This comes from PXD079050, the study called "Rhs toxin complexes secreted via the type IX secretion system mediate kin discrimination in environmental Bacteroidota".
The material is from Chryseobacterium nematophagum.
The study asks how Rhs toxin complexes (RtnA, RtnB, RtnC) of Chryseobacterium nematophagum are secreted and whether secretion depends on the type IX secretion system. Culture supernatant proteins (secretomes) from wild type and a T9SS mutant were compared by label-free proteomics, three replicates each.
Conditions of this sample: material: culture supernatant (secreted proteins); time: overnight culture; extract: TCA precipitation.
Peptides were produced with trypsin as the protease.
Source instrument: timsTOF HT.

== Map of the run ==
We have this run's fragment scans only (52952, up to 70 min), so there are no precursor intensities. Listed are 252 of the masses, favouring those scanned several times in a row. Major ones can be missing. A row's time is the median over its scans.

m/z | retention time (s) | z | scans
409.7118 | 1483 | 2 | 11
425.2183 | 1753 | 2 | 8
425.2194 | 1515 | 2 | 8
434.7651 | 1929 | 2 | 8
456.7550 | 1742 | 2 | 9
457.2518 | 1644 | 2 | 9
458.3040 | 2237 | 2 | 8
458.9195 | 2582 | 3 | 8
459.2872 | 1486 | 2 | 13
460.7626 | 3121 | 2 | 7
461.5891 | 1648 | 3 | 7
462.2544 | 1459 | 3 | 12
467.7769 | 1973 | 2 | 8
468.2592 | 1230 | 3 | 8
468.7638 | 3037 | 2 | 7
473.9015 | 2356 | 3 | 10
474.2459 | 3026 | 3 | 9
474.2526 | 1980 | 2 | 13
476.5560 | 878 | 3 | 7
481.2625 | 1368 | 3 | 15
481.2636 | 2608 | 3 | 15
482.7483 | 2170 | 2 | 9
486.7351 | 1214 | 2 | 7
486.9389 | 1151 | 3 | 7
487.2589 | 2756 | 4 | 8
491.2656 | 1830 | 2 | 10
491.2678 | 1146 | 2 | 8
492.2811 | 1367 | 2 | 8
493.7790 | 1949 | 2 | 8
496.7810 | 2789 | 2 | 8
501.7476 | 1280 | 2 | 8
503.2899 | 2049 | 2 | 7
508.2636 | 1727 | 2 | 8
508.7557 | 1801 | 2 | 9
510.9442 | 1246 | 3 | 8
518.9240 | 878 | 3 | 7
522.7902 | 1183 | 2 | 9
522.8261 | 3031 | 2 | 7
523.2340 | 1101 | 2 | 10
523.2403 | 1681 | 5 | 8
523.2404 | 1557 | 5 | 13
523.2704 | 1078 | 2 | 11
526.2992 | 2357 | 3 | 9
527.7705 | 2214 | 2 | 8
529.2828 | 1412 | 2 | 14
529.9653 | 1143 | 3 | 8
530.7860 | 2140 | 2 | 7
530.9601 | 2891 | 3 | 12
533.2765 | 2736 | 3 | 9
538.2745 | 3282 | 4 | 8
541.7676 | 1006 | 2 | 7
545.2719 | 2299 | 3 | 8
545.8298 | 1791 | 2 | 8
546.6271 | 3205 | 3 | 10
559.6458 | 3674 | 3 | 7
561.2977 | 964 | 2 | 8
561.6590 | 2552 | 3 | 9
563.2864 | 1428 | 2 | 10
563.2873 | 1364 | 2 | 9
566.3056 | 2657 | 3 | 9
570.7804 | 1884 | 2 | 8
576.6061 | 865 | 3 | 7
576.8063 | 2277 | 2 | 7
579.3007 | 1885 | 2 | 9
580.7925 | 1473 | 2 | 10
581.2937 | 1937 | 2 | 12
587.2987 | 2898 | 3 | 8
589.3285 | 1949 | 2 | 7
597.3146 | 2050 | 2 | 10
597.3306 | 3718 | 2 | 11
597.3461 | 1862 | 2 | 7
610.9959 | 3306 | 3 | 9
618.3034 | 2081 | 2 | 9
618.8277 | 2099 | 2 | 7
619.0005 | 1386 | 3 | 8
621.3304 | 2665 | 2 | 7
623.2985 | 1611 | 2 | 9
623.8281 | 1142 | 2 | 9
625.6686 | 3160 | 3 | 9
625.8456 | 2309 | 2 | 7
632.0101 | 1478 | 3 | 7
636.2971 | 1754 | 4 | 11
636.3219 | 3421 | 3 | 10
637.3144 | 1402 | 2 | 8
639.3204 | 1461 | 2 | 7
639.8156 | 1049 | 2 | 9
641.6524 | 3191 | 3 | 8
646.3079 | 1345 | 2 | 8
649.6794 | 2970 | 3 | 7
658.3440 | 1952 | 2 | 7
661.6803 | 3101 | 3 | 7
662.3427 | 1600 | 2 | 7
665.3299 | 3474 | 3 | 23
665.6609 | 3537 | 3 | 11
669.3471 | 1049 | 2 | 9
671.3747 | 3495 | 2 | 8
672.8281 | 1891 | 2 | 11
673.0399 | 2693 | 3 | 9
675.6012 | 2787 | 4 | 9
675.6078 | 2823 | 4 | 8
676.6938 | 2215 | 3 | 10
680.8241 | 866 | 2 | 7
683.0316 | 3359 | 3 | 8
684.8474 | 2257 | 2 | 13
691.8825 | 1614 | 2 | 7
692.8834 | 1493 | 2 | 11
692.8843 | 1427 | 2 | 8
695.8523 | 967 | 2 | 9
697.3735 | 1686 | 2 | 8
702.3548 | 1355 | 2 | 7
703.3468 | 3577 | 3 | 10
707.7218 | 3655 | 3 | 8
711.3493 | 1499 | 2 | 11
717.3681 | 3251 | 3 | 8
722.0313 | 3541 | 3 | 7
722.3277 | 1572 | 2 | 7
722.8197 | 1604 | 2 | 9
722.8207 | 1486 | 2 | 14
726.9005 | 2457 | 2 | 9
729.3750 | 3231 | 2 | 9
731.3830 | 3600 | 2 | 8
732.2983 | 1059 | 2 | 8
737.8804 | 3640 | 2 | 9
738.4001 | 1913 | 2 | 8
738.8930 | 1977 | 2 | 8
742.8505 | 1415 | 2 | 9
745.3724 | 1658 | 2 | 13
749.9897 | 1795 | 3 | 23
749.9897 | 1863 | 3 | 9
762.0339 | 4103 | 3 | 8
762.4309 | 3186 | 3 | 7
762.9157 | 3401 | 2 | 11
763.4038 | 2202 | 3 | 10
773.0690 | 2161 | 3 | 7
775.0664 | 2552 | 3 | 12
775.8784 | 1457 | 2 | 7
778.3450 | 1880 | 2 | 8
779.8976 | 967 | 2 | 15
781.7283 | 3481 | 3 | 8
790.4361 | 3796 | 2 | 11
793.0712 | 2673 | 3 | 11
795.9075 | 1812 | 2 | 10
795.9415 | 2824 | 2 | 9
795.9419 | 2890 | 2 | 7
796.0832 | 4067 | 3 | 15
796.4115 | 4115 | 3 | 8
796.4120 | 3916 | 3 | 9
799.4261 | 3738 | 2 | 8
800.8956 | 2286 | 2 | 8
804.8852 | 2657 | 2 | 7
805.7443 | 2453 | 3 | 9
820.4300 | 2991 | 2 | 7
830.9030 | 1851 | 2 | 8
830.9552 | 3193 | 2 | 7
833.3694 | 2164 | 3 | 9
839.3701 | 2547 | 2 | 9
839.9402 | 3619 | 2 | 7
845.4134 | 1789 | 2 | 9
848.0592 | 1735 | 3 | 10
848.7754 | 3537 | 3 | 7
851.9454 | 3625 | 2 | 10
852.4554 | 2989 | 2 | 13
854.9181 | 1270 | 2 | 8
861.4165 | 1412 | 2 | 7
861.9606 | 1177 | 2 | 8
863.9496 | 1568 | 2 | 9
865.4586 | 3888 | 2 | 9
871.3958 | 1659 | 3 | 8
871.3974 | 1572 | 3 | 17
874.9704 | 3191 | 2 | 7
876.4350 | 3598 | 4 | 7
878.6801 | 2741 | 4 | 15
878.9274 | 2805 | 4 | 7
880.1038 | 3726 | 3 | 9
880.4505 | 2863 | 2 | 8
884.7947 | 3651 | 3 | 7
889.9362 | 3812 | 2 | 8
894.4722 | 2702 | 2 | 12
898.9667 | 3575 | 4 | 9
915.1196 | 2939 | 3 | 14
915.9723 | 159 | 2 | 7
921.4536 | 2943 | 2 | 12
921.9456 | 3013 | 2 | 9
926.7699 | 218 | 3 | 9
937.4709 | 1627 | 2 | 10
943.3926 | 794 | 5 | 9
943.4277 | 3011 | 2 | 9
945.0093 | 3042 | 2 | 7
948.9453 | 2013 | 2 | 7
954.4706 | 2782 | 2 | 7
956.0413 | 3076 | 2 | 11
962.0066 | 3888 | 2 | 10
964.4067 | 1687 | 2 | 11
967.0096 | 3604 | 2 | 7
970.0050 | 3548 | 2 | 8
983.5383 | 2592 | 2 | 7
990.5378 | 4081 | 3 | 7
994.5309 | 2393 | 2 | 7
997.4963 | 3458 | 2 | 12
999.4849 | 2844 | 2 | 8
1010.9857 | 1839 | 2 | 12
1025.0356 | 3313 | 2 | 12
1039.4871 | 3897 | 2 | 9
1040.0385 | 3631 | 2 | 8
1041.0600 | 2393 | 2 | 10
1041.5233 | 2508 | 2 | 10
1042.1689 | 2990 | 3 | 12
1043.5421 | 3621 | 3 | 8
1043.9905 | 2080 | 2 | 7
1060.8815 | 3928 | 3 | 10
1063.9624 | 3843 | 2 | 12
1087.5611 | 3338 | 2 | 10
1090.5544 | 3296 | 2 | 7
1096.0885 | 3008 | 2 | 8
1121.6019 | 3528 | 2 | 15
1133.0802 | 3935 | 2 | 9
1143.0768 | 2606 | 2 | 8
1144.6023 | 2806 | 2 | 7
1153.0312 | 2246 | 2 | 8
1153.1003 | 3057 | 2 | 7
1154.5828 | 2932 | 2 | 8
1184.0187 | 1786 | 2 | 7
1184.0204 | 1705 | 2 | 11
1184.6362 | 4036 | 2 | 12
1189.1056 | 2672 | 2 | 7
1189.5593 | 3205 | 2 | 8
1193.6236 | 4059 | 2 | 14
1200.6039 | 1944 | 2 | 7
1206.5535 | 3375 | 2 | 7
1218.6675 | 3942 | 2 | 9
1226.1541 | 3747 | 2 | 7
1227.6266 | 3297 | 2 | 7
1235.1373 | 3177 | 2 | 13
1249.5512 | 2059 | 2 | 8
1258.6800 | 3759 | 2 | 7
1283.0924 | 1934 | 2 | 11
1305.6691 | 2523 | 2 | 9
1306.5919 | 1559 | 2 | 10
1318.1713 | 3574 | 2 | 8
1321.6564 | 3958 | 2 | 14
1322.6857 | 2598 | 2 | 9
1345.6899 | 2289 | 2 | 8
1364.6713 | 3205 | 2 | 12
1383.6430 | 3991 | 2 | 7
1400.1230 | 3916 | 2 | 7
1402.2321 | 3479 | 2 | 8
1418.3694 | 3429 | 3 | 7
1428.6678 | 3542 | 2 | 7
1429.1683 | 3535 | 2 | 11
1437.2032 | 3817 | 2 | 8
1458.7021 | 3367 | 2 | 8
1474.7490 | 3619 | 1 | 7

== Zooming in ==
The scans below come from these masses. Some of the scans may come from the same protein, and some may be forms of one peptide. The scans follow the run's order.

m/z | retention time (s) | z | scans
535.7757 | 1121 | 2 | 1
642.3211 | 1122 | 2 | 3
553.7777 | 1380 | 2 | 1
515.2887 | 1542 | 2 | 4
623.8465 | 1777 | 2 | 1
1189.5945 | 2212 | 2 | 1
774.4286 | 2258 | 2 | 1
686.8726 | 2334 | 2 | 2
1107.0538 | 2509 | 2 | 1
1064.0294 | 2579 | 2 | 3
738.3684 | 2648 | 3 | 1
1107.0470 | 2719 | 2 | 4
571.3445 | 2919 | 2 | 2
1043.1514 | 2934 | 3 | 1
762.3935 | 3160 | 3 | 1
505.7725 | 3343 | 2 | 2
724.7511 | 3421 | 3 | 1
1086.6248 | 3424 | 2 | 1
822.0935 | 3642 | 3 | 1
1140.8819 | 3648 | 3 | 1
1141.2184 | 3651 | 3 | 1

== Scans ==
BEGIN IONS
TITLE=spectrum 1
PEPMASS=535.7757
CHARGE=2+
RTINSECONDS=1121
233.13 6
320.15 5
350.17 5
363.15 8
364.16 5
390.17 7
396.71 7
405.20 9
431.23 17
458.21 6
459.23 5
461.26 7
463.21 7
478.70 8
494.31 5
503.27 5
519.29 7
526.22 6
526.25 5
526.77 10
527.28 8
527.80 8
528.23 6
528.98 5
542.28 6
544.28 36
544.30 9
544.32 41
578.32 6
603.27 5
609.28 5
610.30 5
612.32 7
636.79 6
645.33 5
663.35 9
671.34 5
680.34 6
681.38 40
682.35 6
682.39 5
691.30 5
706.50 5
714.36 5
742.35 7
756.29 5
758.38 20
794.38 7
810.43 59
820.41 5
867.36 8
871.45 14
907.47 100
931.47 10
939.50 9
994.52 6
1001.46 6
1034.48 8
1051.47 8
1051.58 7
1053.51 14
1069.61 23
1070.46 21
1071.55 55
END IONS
Matched peaks:
233.13 a2
390.17 b3
396.71 y6-H2O++
431.23 y3
526.77 precursor-H2O++
544.32 y4
681.38 y5
810.43 y6
907.47 y7
Rank 1: YPEHLQQR
Chance of being right: 99%
Other possibilities: none found

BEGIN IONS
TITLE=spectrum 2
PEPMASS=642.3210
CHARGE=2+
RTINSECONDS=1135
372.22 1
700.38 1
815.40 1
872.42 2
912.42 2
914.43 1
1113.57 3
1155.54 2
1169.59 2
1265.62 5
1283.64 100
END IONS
Matched peaks: none made
Rank 1: N(+0.98)IATSGKFSSDR
Chance of being right: 35%
Other possibilities: none found

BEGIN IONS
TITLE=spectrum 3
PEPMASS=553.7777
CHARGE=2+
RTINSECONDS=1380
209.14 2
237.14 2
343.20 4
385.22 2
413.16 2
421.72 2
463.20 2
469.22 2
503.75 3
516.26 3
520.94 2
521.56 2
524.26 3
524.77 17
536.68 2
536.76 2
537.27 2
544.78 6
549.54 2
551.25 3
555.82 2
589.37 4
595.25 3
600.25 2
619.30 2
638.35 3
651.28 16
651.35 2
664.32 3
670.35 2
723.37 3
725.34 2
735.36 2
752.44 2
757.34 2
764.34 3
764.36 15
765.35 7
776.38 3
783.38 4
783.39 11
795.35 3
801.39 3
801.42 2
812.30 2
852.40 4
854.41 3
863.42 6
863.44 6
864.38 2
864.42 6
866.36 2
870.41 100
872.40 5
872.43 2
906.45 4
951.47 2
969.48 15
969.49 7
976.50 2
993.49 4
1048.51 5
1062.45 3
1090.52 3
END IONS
Matched peaks:
209.14 a2
237.14 b2
469.22 y3
544.78 precursor-H2O++
783.38 b8-H2O
783.39 y7
801.39 b8
852.40 y8-H2O
870.41 y8
951.47 y9-H2O
969.48 y9
Rank 1: HVSGGSLYMR
Chance of being right: 99%
Other possibilities: none found

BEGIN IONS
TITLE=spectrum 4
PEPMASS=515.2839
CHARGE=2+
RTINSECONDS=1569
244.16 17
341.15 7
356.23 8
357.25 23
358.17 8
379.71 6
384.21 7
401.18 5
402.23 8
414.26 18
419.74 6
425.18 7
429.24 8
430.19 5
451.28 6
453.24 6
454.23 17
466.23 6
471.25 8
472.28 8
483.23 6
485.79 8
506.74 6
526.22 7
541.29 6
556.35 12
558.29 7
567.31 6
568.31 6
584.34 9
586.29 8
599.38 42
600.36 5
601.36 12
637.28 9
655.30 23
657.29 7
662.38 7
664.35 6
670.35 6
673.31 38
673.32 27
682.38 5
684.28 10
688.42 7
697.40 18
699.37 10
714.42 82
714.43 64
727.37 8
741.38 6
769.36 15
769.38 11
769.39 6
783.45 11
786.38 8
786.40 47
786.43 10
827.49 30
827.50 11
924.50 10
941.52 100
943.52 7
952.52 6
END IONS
Matched peaks: none made
Rank 1: no reliable match

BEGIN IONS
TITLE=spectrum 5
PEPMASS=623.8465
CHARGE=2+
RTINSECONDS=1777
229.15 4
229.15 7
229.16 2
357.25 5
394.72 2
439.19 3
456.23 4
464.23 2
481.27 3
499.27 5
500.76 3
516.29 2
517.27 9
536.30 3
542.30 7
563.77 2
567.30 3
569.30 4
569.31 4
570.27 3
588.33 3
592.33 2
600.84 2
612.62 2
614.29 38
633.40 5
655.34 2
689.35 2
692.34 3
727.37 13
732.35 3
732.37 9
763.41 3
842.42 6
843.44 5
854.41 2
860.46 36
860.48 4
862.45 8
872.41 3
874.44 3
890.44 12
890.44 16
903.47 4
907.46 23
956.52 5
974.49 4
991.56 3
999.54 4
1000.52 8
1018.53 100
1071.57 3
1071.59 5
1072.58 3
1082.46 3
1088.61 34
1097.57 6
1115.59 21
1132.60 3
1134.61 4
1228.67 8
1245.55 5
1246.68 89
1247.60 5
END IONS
Matched peaks: none made
Rank 1: not identified

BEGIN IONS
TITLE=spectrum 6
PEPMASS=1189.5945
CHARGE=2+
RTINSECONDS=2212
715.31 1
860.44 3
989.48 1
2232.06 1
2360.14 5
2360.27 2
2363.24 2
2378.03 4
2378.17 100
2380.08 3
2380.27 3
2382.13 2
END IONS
Matched peaks:
715.31 b7
860.44 y7
989.48 y8
2232.06 b20
2378.17 precursor
Rank 1: VLQDSGDADLYIVEPNVHEHK
Chance of being right: 60%
Other possibilities: none found

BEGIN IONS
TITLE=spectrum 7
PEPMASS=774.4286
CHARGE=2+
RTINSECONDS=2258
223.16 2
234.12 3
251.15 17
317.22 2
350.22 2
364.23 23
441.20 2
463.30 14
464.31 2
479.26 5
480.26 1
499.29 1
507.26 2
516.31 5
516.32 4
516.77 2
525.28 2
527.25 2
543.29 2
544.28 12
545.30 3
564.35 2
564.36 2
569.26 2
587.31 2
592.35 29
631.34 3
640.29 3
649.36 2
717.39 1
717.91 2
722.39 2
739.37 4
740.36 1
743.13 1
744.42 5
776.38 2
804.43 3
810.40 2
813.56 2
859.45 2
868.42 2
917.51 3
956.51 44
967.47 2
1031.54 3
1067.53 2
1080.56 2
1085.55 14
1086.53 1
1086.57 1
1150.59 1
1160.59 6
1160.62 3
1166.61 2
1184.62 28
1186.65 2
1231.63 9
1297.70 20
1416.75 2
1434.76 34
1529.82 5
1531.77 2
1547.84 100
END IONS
Matched peaks:
251.15 b2
317.22 y3
350.22 internal HIV
364.23 b3
441.20 internal VEPD
463.30 b4
479.26 internal HIVE
499.29 y5-NH3
516.31 y5
516.77 b9++
564.35 a5
592.35 b5
631.34 y6
640.29 internal PDLDQA
649.36 y12++
744.42 y7
804.43 b7
859.45 y8
917.51 b8
956.51 y9
1067.53 y10-H2O
1085.55 y10
1160.59 b10
1166.61 y11-H2O
1184.62 y11
1231.63 b11
1297.70 y12
1416.75 y13-H2O
1434.76 y13
1547.84 precursor
Rank 1: IHIVEPDLDQAVAK
Chance of being right: 99%
Other possibilities: none found

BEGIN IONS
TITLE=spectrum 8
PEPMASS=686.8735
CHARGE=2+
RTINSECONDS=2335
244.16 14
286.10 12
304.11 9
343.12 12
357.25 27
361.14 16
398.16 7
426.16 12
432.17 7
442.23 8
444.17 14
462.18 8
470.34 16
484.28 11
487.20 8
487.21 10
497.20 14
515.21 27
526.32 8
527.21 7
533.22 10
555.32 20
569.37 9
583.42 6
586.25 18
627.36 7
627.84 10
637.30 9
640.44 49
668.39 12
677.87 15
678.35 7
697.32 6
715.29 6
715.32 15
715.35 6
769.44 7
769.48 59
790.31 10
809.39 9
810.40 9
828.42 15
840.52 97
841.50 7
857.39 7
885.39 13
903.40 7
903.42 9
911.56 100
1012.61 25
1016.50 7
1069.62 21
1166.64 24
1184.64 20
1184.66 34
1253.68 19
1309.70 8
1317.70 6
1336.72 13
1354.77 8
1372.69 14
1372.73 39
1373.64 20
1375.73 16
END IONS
Matched peaks:
244.16 y2
286.10 b3-H2O
304.11 b3
343.12 b4-H2O
357.25 y3
361.14 b4
444.17 b5-H2O
462.18 b5
470.34 y4
515.21 b6-H2O
526.32 y11-H2O++
533.22 b6
583.42 y5
586.25 b7-H2O
627.84 y13-NH3++
640.44 y6
677.87 precursor-H2O++
678.35 precursor-NH3++
715.29 b8-H2O
769.48 y7
790.31 b9
840.52 y8
885.39 b10-H2O
903.40 b10
911.56 y9
1012.61 y10
1016.50 b11
1069.62 y11
1166.64 y12-H2O
1184.66 y12
1253.68 y13-H2O
1372.73 precursor
Rank 1: TSDGTAAEGLILPK
Chance of being right: 99%
Other possibilities: none found

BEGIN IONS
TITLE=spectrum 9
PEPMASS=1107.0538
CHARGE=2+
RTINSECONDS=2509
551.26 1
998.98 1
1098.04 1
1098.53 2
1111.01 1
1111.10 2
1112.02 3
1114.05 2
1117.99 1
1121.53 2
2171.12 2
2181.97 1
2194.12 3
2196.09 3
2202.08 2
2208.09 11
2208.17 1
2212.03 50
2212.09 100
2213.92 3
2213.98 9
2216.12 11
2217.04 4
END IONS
Matched peaks:
551.26 b5
1098.04 precursor-NH3++
2212.09 precursor
Rank 1: LGEHNIDVLEGNEQFIN(+0.98)AAK with an M+1 precursor
Chance of being right: 15%
Other possibilities: LGEHNIDVLEGN(+0.98)EQFINAAK with an M+1 precursor (prob. 10%)

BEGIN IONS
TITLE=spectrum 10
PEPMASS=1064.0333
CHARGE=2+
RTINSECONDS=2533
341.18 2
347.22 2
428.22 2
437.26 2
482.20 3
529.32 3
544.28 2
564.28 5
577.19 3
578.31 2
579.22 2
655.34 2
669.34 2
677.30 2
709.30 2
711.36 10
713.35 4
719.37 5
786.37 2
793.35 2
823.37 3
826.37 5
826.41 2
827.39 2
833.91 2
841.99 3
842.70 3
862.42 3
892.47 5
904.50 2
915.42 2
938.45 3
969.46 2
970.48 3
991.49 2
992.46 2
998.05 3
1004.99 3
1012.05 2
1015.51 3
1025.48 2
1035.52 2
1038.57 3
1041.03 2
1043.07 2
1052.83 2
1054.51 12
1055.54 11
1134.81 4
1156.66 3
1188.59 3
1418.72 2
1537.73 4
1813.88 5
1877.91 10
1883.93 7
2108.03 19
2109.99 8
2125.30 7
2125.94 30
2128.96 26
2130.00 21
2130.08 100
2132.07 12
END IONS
Matched peaks:
347.22 y3
564.28 y5
711.36 y6
719.37 b6
826.37 y7
862.42 b14++
1188.59 b10
1537.73 y13
Rank 1: NLSFKENQQVLDFC(+57.02)GVTK
Chance of being right: 90%
Other possibilities: none found

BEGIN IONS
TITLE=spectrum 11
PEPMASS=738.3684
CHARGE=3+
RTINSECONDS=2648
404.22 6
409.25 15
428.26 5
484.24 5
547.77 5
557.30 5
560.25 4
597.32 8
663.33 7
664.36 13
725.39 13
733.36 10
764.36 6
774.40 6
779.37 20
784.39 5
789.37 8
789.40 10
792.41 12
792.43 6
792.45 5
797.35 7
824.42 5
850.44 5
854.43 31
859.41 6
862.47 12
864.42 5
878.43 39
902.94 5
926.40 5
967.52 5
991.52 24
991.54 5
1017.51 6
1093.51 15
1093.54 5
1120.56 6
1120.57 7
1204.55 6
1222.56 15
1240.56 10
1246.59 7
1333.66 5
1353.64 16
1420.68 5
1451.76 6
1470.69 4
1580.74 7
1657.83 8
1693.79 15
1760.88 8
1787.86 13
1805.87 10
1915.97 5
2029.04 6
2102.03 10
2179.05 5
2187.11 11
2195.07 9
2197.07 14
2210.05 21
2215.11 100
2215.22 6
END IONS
Matched peaks:
404.22 y4
664.36 y6
779.37 b7
792.43 y7
850.44 a8
878.43 b8
991.52 b9
1093.51 y10
1120.57 b10
1204.55 y11-H2O
1222.56 y11
Rank 1: LGEHNIDVLEGN(+0.98)EQFIN(+0.98)AAK
Chance of being right: 60%
Other possibilities: LGEHNIDVLEGNEQ(+0.98)FIN(+0.98)AAK (prob. 25%)
Same sequence; the site is what is uncertain.

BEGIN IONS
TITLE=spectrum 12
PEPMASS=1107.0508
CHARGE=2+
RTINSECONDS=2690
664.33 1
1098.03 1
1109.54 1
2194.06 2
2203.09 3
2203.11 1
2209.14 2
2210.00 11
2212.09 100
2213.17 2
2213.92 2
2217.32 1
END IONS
Matched peaks: none made
Rank 1: not identified

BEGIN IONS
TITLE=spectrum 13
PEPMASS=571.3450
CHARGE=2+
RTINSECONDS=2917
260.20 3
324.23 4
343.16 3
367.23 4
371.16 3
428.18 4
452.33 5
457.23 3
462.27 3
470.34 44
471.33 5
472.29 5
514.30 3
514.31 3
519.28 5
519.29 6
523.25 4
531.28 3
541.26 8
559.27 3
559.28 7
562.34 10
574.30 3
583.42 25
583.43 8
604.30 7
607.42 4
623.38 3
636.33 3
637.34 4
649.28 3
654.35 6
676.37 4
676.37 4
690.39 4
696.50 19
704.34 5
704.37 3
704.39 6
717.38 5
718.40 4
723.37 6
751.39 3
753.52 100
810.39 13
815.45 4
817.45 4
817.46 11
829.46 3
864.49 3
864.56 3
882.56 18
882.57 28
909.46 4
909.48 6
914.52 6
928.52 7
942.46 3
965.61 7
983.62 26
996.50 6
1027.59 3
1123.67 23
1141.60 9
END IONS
Matched peaks:
260.20 y2
324.23 internal IIP
371.16 b4-H2O
428.18 b5-H2O
470.34 y4
531.28 a6
541.26 b6-H2O
559.27 b6
562.34 precursor-H2O++
583.42 y5
654.35 b7-H2O
696.50 y6
751.39 b8-H2O
753.52 y7
864.49 b9-H2O
864.56 y8-H2O
882.57 y8
965.61 y9-H2O
983.62 y9
Rank 1: SATEGIIPLLK
Chance of being right: 99%
Other possibilities: none found

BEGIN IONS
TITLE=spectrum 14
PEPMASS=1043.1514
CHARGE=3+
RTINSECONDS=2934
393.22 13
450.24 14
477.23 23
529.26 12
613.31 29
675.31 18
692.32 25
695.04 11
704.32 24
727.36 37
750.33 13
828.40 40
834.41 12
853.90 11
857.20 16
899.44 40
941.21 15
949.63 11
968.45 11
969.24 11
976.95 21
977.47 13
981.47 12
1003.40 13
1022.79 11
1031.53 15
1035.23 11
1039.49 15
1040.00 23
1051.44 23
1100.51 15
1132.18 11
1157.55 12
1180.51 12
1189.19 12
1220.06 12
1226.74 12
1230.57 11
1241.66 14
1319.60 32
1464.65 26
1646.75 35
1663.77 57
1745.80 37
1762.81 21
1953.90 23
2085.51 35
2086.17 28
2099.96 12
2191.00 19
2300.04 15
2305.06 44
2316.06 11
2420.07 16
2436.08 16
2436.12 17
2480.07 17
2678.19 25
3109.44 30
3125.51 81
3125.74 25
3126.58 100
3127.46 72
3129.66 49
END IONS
Matched peaks:
393.22 y3
450.24 y4
613.31 y5
675.31 b6-NH3
692.32 b6
704.32 y13++
727.36 y6
828.40 y7
899.44 y8
1051.44 b9
1100.51 y10
1157.55 y11
1464.65 y14
1646.75 b15-NH3
1663.77 b15
1745.80 y17-NH3
1762.81 y17
1953.90 b18-NH3
2191.00 y21
2300.04 b22
2305.06 y22
2436.08 y23
2678.19 b25
Rank 1: AEYNTLMNNNSLGQIGSYGSNATNYGFAR
Chance of being right: 99%
Other possibilities: none found

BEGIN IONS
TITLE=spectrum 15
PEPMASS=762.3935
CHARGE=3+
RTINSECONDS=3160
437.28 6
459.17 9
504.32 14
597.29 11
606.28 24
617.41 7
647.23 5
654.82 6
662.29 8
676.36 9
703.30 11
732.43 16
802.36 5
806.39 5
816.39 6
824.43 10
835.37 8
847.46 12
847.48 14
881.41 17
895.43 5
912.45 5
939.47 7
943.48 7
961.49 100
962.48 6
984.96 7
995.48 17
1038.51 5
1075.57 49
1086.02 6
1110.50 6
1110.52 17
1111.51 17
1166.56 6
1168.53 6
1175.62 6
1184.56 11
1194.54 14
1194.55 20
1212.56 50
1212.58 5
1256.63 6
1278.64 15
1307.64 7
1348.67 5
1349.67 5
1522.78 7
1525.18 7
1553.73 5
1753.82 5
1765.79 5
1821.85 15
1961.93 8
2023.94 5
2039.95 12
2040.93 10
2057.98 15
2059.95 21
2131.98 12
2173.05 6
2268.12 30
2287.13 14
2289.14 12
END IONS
Matched peaks:
504.32 y4
597.29 b11-H2O++
606.28 b11++
617.41 y5
732.43 y6
824.43 b7
939.47 b8
943.48 y8-H2O
961.49 y8
1110.52 b10
1175.62 y10
1194.54 b11-NH3
1307.64 b12-NH3
1553.73 b14
Rank 1: IITHPN(+0.98)FN(+0.98)GNTLDNDIMLIK
Chance of being right: 80%
Other possibilities: IITHPN(+0.98)FNGN(+0.98)TLDNDIMLIK (prob. 5%)
Same sequence; the site is what is uncertain.

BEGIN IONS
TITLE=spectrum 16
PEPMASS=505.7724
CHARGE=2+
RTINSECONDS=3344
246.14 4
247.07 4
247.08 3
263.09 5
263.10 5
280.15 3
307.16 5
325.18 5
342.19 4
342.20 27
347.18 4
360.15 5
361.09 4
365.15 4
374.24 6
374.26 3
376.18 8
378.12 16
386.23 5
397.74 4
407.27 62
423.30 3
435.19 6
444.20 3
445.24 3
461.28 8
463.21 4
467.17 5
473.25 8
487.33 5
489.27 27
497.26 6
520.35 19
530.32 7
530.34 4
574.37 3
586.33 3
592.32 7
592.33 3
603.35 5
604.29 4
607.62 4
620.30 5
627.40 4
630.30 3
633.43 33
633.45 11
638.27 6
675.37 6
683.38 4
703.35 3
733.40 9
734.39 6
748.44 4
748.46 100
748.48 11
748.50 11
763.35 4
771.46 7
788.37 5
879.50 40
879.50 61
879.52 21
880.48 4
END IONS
Matched peaks:
263.09 b2
342.20 internal DLI
374.24 internal LIF
378.12 b3
407.27 y3
473.25 internal MDLI
487.33 internal LIFL
489.27 internal DLIF
497.26 precursor-NH3++
520.35 y4
604.29 b5
633.43 y5
748.46 y6
879.50 y7
Rank 1: MMDLIFLK
Chance of being right: 99%
Other possibilities: none found

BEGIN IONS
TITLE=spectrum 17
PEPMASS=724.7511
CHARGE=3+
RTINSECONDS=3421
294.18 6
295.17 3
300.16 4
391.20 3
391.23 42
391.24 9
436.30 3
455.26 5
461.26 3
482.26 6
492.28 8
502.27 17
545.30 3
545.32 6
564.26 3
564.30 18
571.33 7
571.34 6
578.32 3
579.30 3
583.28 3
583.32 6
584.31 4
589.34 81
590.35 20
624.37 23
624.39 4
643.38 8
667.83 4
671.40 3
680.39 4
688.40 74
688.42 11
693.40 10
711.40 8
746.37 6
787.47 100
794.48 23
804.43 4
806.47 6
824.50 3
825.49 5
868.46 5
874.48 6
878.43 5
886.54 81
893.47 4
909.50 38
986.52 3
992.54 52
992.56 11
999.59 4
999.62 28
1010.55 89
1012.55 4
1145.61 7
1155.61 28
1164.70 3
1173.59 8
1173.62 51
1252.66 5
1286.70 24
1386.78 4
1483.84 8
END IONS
Matched peaks:
294.18 y2
295.17 y5++
300.16 b3
391.23 y3
455.26 b9++
482.26 internal PVVAD
492.28 y4
571.33 y5-H2O
589.34 y5
624.37 b6
688.40 y6
693.40 b13++
787.47 y7
794.48 b8
886.54 y8
909.50 b9
992.54 b10-H2O
999.62 y9
1010.55 b10
1155.61 b11-H2O
1173.62 b11
1286.70 b12
Rank 1: ADIKPVVADTYLVVVPTPFK
Chance of being right: 99%
Other possibilities: none found

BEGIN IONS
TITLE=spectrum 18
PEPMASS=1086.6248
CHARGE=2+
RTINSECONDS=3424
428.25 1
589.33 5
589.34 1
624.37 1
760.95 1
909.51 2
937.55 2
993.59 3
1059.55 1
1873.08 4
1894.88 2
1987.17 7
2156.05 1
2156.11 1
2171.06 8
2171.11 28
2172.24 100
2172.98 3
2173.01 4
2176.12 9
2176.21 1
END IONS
The same neutral mass as scan 17, in a different charge state and at about the same time. The peaks in common include that scan's b6, b9 and y5.
Matched peaks:
428.25 b4
589.33 y5
624.37 b6
909.51 b9
993.59 y18++
1873.08 y17
2172.24 precursor
Rank 1: ADIKPVVADTYLVVVPTPFK
Chance of being right: 90%
Other possibilities: none found

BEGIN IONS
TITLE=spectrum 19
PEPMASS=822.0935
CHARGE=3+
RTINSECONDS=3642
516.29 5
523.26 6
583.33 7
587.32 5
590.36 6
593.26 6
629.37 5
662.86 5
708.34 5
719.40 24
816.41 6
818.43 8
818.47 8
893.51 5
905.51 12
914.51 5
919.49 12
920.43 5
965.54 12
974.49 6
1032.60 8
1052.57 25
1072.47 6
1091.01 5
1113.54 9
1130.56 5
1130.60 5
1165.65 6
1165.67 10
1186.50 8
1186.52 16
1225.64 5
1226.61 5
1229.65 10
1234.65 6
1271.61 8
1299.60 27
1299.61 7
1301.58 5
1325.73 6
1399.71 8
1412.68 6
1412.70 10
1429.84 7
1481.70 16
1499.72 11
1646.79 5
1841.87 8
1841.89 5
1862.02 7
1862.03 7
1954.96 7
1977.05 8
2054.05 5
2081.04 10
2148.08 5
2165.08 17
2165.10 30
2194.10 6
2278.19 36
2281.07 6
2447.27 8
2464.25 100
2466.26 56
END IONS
Matched peaks:
583.33 y10++
590.36 y5
719.40 y6
816.41 precursor-NH3+++
818.47 y7
965.54 y8
1052.57 y9
1072.47 b10
1130.60 y20-H2O++
1165.67 y10
1186.52 b11
1299.60 b12
1412.68 b13
1481.70 b14-H2O
1499.72 b14
1646.79 b15
1862.02 y16
1977.05 y17
2148.08 y19-NH3
2165.10 y19
2278.19 y20
2464.25 precursor
Rank 1: ADLGMDSRPENIISFVESSLKR
Chance of being right: 99%
Other possibilities: none found
Likely interfering peptide: IPNIIAAAEITNADAIHPGYGFLSENANFSR, 4+, precursor 822.42. Ions: y4 523.26, y6 708.34, b9 893.51, y21 2281.07

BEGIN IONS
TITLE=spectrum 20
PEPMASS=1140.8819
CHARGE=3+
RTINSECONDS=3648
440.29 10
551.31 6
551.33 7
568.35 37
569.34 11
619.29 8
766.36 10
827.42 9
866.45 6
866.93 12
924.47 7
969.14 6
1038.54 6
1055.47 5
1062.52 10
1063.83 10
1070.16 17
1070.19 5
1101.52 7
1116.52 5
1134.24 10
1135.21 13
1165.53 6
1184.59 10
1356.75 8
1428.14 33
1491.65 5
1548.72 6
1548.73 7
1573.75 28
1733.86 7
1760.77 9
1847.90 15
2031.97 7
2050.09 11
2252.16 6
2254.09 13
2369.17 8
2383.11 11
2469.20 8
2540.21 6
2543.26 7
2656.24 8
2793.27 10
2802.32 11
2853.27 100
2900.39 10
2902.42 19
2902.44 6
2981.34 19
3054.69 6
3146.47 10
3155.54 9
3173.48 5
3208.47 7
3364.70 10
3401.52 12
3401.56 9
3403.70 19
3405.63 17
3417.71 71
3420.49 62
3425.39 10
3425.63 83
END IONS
Matched peaks:
440.29 b4
551.33 b5-NH3
568.35 b5
619.29 y5
766.36 y6
866.93 b17++
1038.54 b10
1135.21 precursor-NH3+++
1184.59 b22++
1573.75 y13
1847.90 b18
2383.11 y21
2469.20 b23
2540.21 b24
2802.32 b26
2853.27 y26
2981.34 y27
Rank 1: VNILQPGC(+57.02)GVGGHC(+57.02)IAVDPYFLTADFPMESR
Chance of being right: 90%
Other possibilities: none found

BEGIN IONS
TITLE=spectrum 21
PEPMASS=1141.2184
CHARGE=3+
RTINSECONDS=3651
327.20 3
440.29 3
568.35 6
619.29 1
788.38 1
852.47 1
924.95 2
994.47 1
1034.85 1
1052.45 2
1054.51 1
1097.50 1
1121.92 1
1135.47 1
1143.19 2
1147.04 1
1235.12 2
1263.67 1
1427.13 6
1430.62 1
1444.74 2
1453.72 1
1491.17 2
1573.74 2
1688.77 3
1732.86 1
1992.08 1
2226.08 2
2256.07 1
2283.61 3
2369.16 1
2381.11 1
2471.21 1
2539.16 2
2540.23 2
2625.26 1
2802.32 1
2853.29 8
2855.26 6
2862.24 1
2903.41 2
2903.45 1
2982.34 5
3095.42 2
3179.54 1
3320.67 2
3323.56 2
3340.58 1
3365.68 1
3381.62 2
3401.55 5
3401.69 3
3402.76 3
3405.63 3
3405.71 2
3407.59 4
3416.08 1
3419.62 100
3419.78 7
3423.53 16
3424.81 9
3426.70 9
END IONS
Matched peaks:
327.20 b3
440.29 b4
568.35 b5
619.29 y5
1054.51 b20++
1235.12 b23++
1427.13 y26++
1491.17 y27++
1573.74 y13
1688.77 y14
1732.86 b17
2539.16 y23
2540.23 b24
2802.32 b26
2853.29 y26
Rank 1: VNILQPGC(+57.02)GVGGHC(+57.02)IAVDPYFLTADFPMESR with an M+1 precursor
Chance of being right: 90%
Other possibilities: none found

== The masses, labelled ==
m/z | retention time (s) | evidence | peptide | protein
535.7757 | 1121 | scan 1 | YPEHLQQR | Aldo/keto reductase (A0A3M7LDN6)
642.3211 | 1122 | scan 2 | N(+0.98)IATSGKFSSDR (only a guess) | PYGM of Oryctolagus cuniculus, a contaminant, if the peptide is right
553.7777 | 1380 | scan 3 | HVSGGSLYMR | Uncharacterized protein (A0A3M7LEC0)
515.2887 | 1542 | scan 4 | unassigned | -
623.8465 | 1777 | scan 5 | unassigned | -
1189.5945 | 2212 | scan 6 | VLQDSGDADLYIVEPNVHEHK (uncertain) | UDP-N-acetyl-D-mannosamine dehydrogenase (A0A3M7LB86), if the peptide is right
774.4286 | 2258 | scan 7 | IHIVEPDLDQAVAK | UDP-N-acetyl-D-mannosamine dehydrogenase (A0A3M7LB86)
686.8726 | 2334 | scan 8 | TSDGTAAEGLILPK | Uncharacterized protein (A0A3M7LEC0)
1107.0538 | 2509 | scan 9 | LGEHNIDVLEGNEQFIN(+0.98)AAK with an M+1 precursor (only a guess) | Trypsin (P00761) of Sus scrofa, a contaminant, if the peptide is right
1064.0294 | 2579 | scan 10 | NLSFKENQQVLDFC(+57.02)GVTK | UDP-N-acetyl-D-mannosamine dehydrogenase (A0A3M7LB86)
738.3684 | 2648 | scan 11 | LGEHNIDVLEGN(+0.98)EQFIN(+0.98)AAK (site uncertain) | Trypsin (P00761) of Sus scrofa, a contaminant
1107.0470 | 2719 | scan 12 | unassigned | -
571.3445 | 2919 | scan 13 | SATEGIIPLLK | UDP-N-acetyl-D-mannosamine dehydrogenase (A0A3M7LB86)
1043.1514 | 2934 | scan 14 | AEYNTLMNNNSLGQIGSYGSNATNYGFAR | Uncharacterized protein (A0A3M7LEC0)
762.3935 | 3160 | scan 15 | IITHPN(+0.98)FN(+0.98)GNTLDNDIMLIK (site uncertain) | Trypsin (P00761) of Sus scrofa, a contaminant
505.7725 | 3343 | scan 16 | MMDLIFLK | UDP-N-acetyl-D-mannosamine dehydrogenase (A0A3M7LB86)
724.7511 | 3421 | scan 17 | ADIKPVVADTYLVVVPTPFK | UDP-N-acetyl-D-mannosamine dehydrogenase (A0A3M7LB86)
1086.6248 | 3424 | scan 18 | ADIKPVVADTYLVVVPTPFK | UDP-N-acetyl-D-mannosamine dehydrogenase (A0A3M7LB86)
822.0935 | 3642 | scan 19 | ADLGMDSRPENIISFVESSLKR | Aldo/keto reductase (A0A3M7LDN6)
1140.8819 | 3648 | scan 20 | VNILQPGC(+57.02)GVGGHC(+57.02)IAVDPYFLTADFPMESR | UDP-N-acetyl-D-mannosamine dehydrogenase (A0A3M7LB86)
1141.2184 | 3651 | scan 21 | VNILQPGC(+57.02)GVGGHC(+57.02)IAVDPYFLTADFPMESR with an M+1 precursor | UDP-N-acetyl-D-mannosamine dehydrogenase (A0A3M7LB86)

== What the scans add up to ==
- Scans 1 and 19: 2 peptides of Aldo/keto reductase (D1632_08255, A0A3M7LDN6). These scans cover residues 90-111 and 317-324 of its 327 residues.
- Scans 3, 8 and 14: 3 peptides of Uncharacterized protein (D1632_03640, A0A3M7LEC0). These scans cover residues 37-50, 524-552 and 570-579 of its 624 residues.
- Scans 7, 10, 13, 16, 17, 18, 20 and 21: 6 peptides of UDP-N-acetyl-D-mannosamine dehydrogenase (D1632_06580, A0A3M7LB86). These scans cover residues 46-59, 68-87, 99-109, 128-135, 244-274 and 385-402 of its 402 residues. Scan 6 may belong here too.
- Scans 11 and 15: 2 peptides of Trypsin (P00761, Sus scrofa), a common contaminant. These scans cover residues 58-97 of its 231 residues. Scan 9 may belong here too.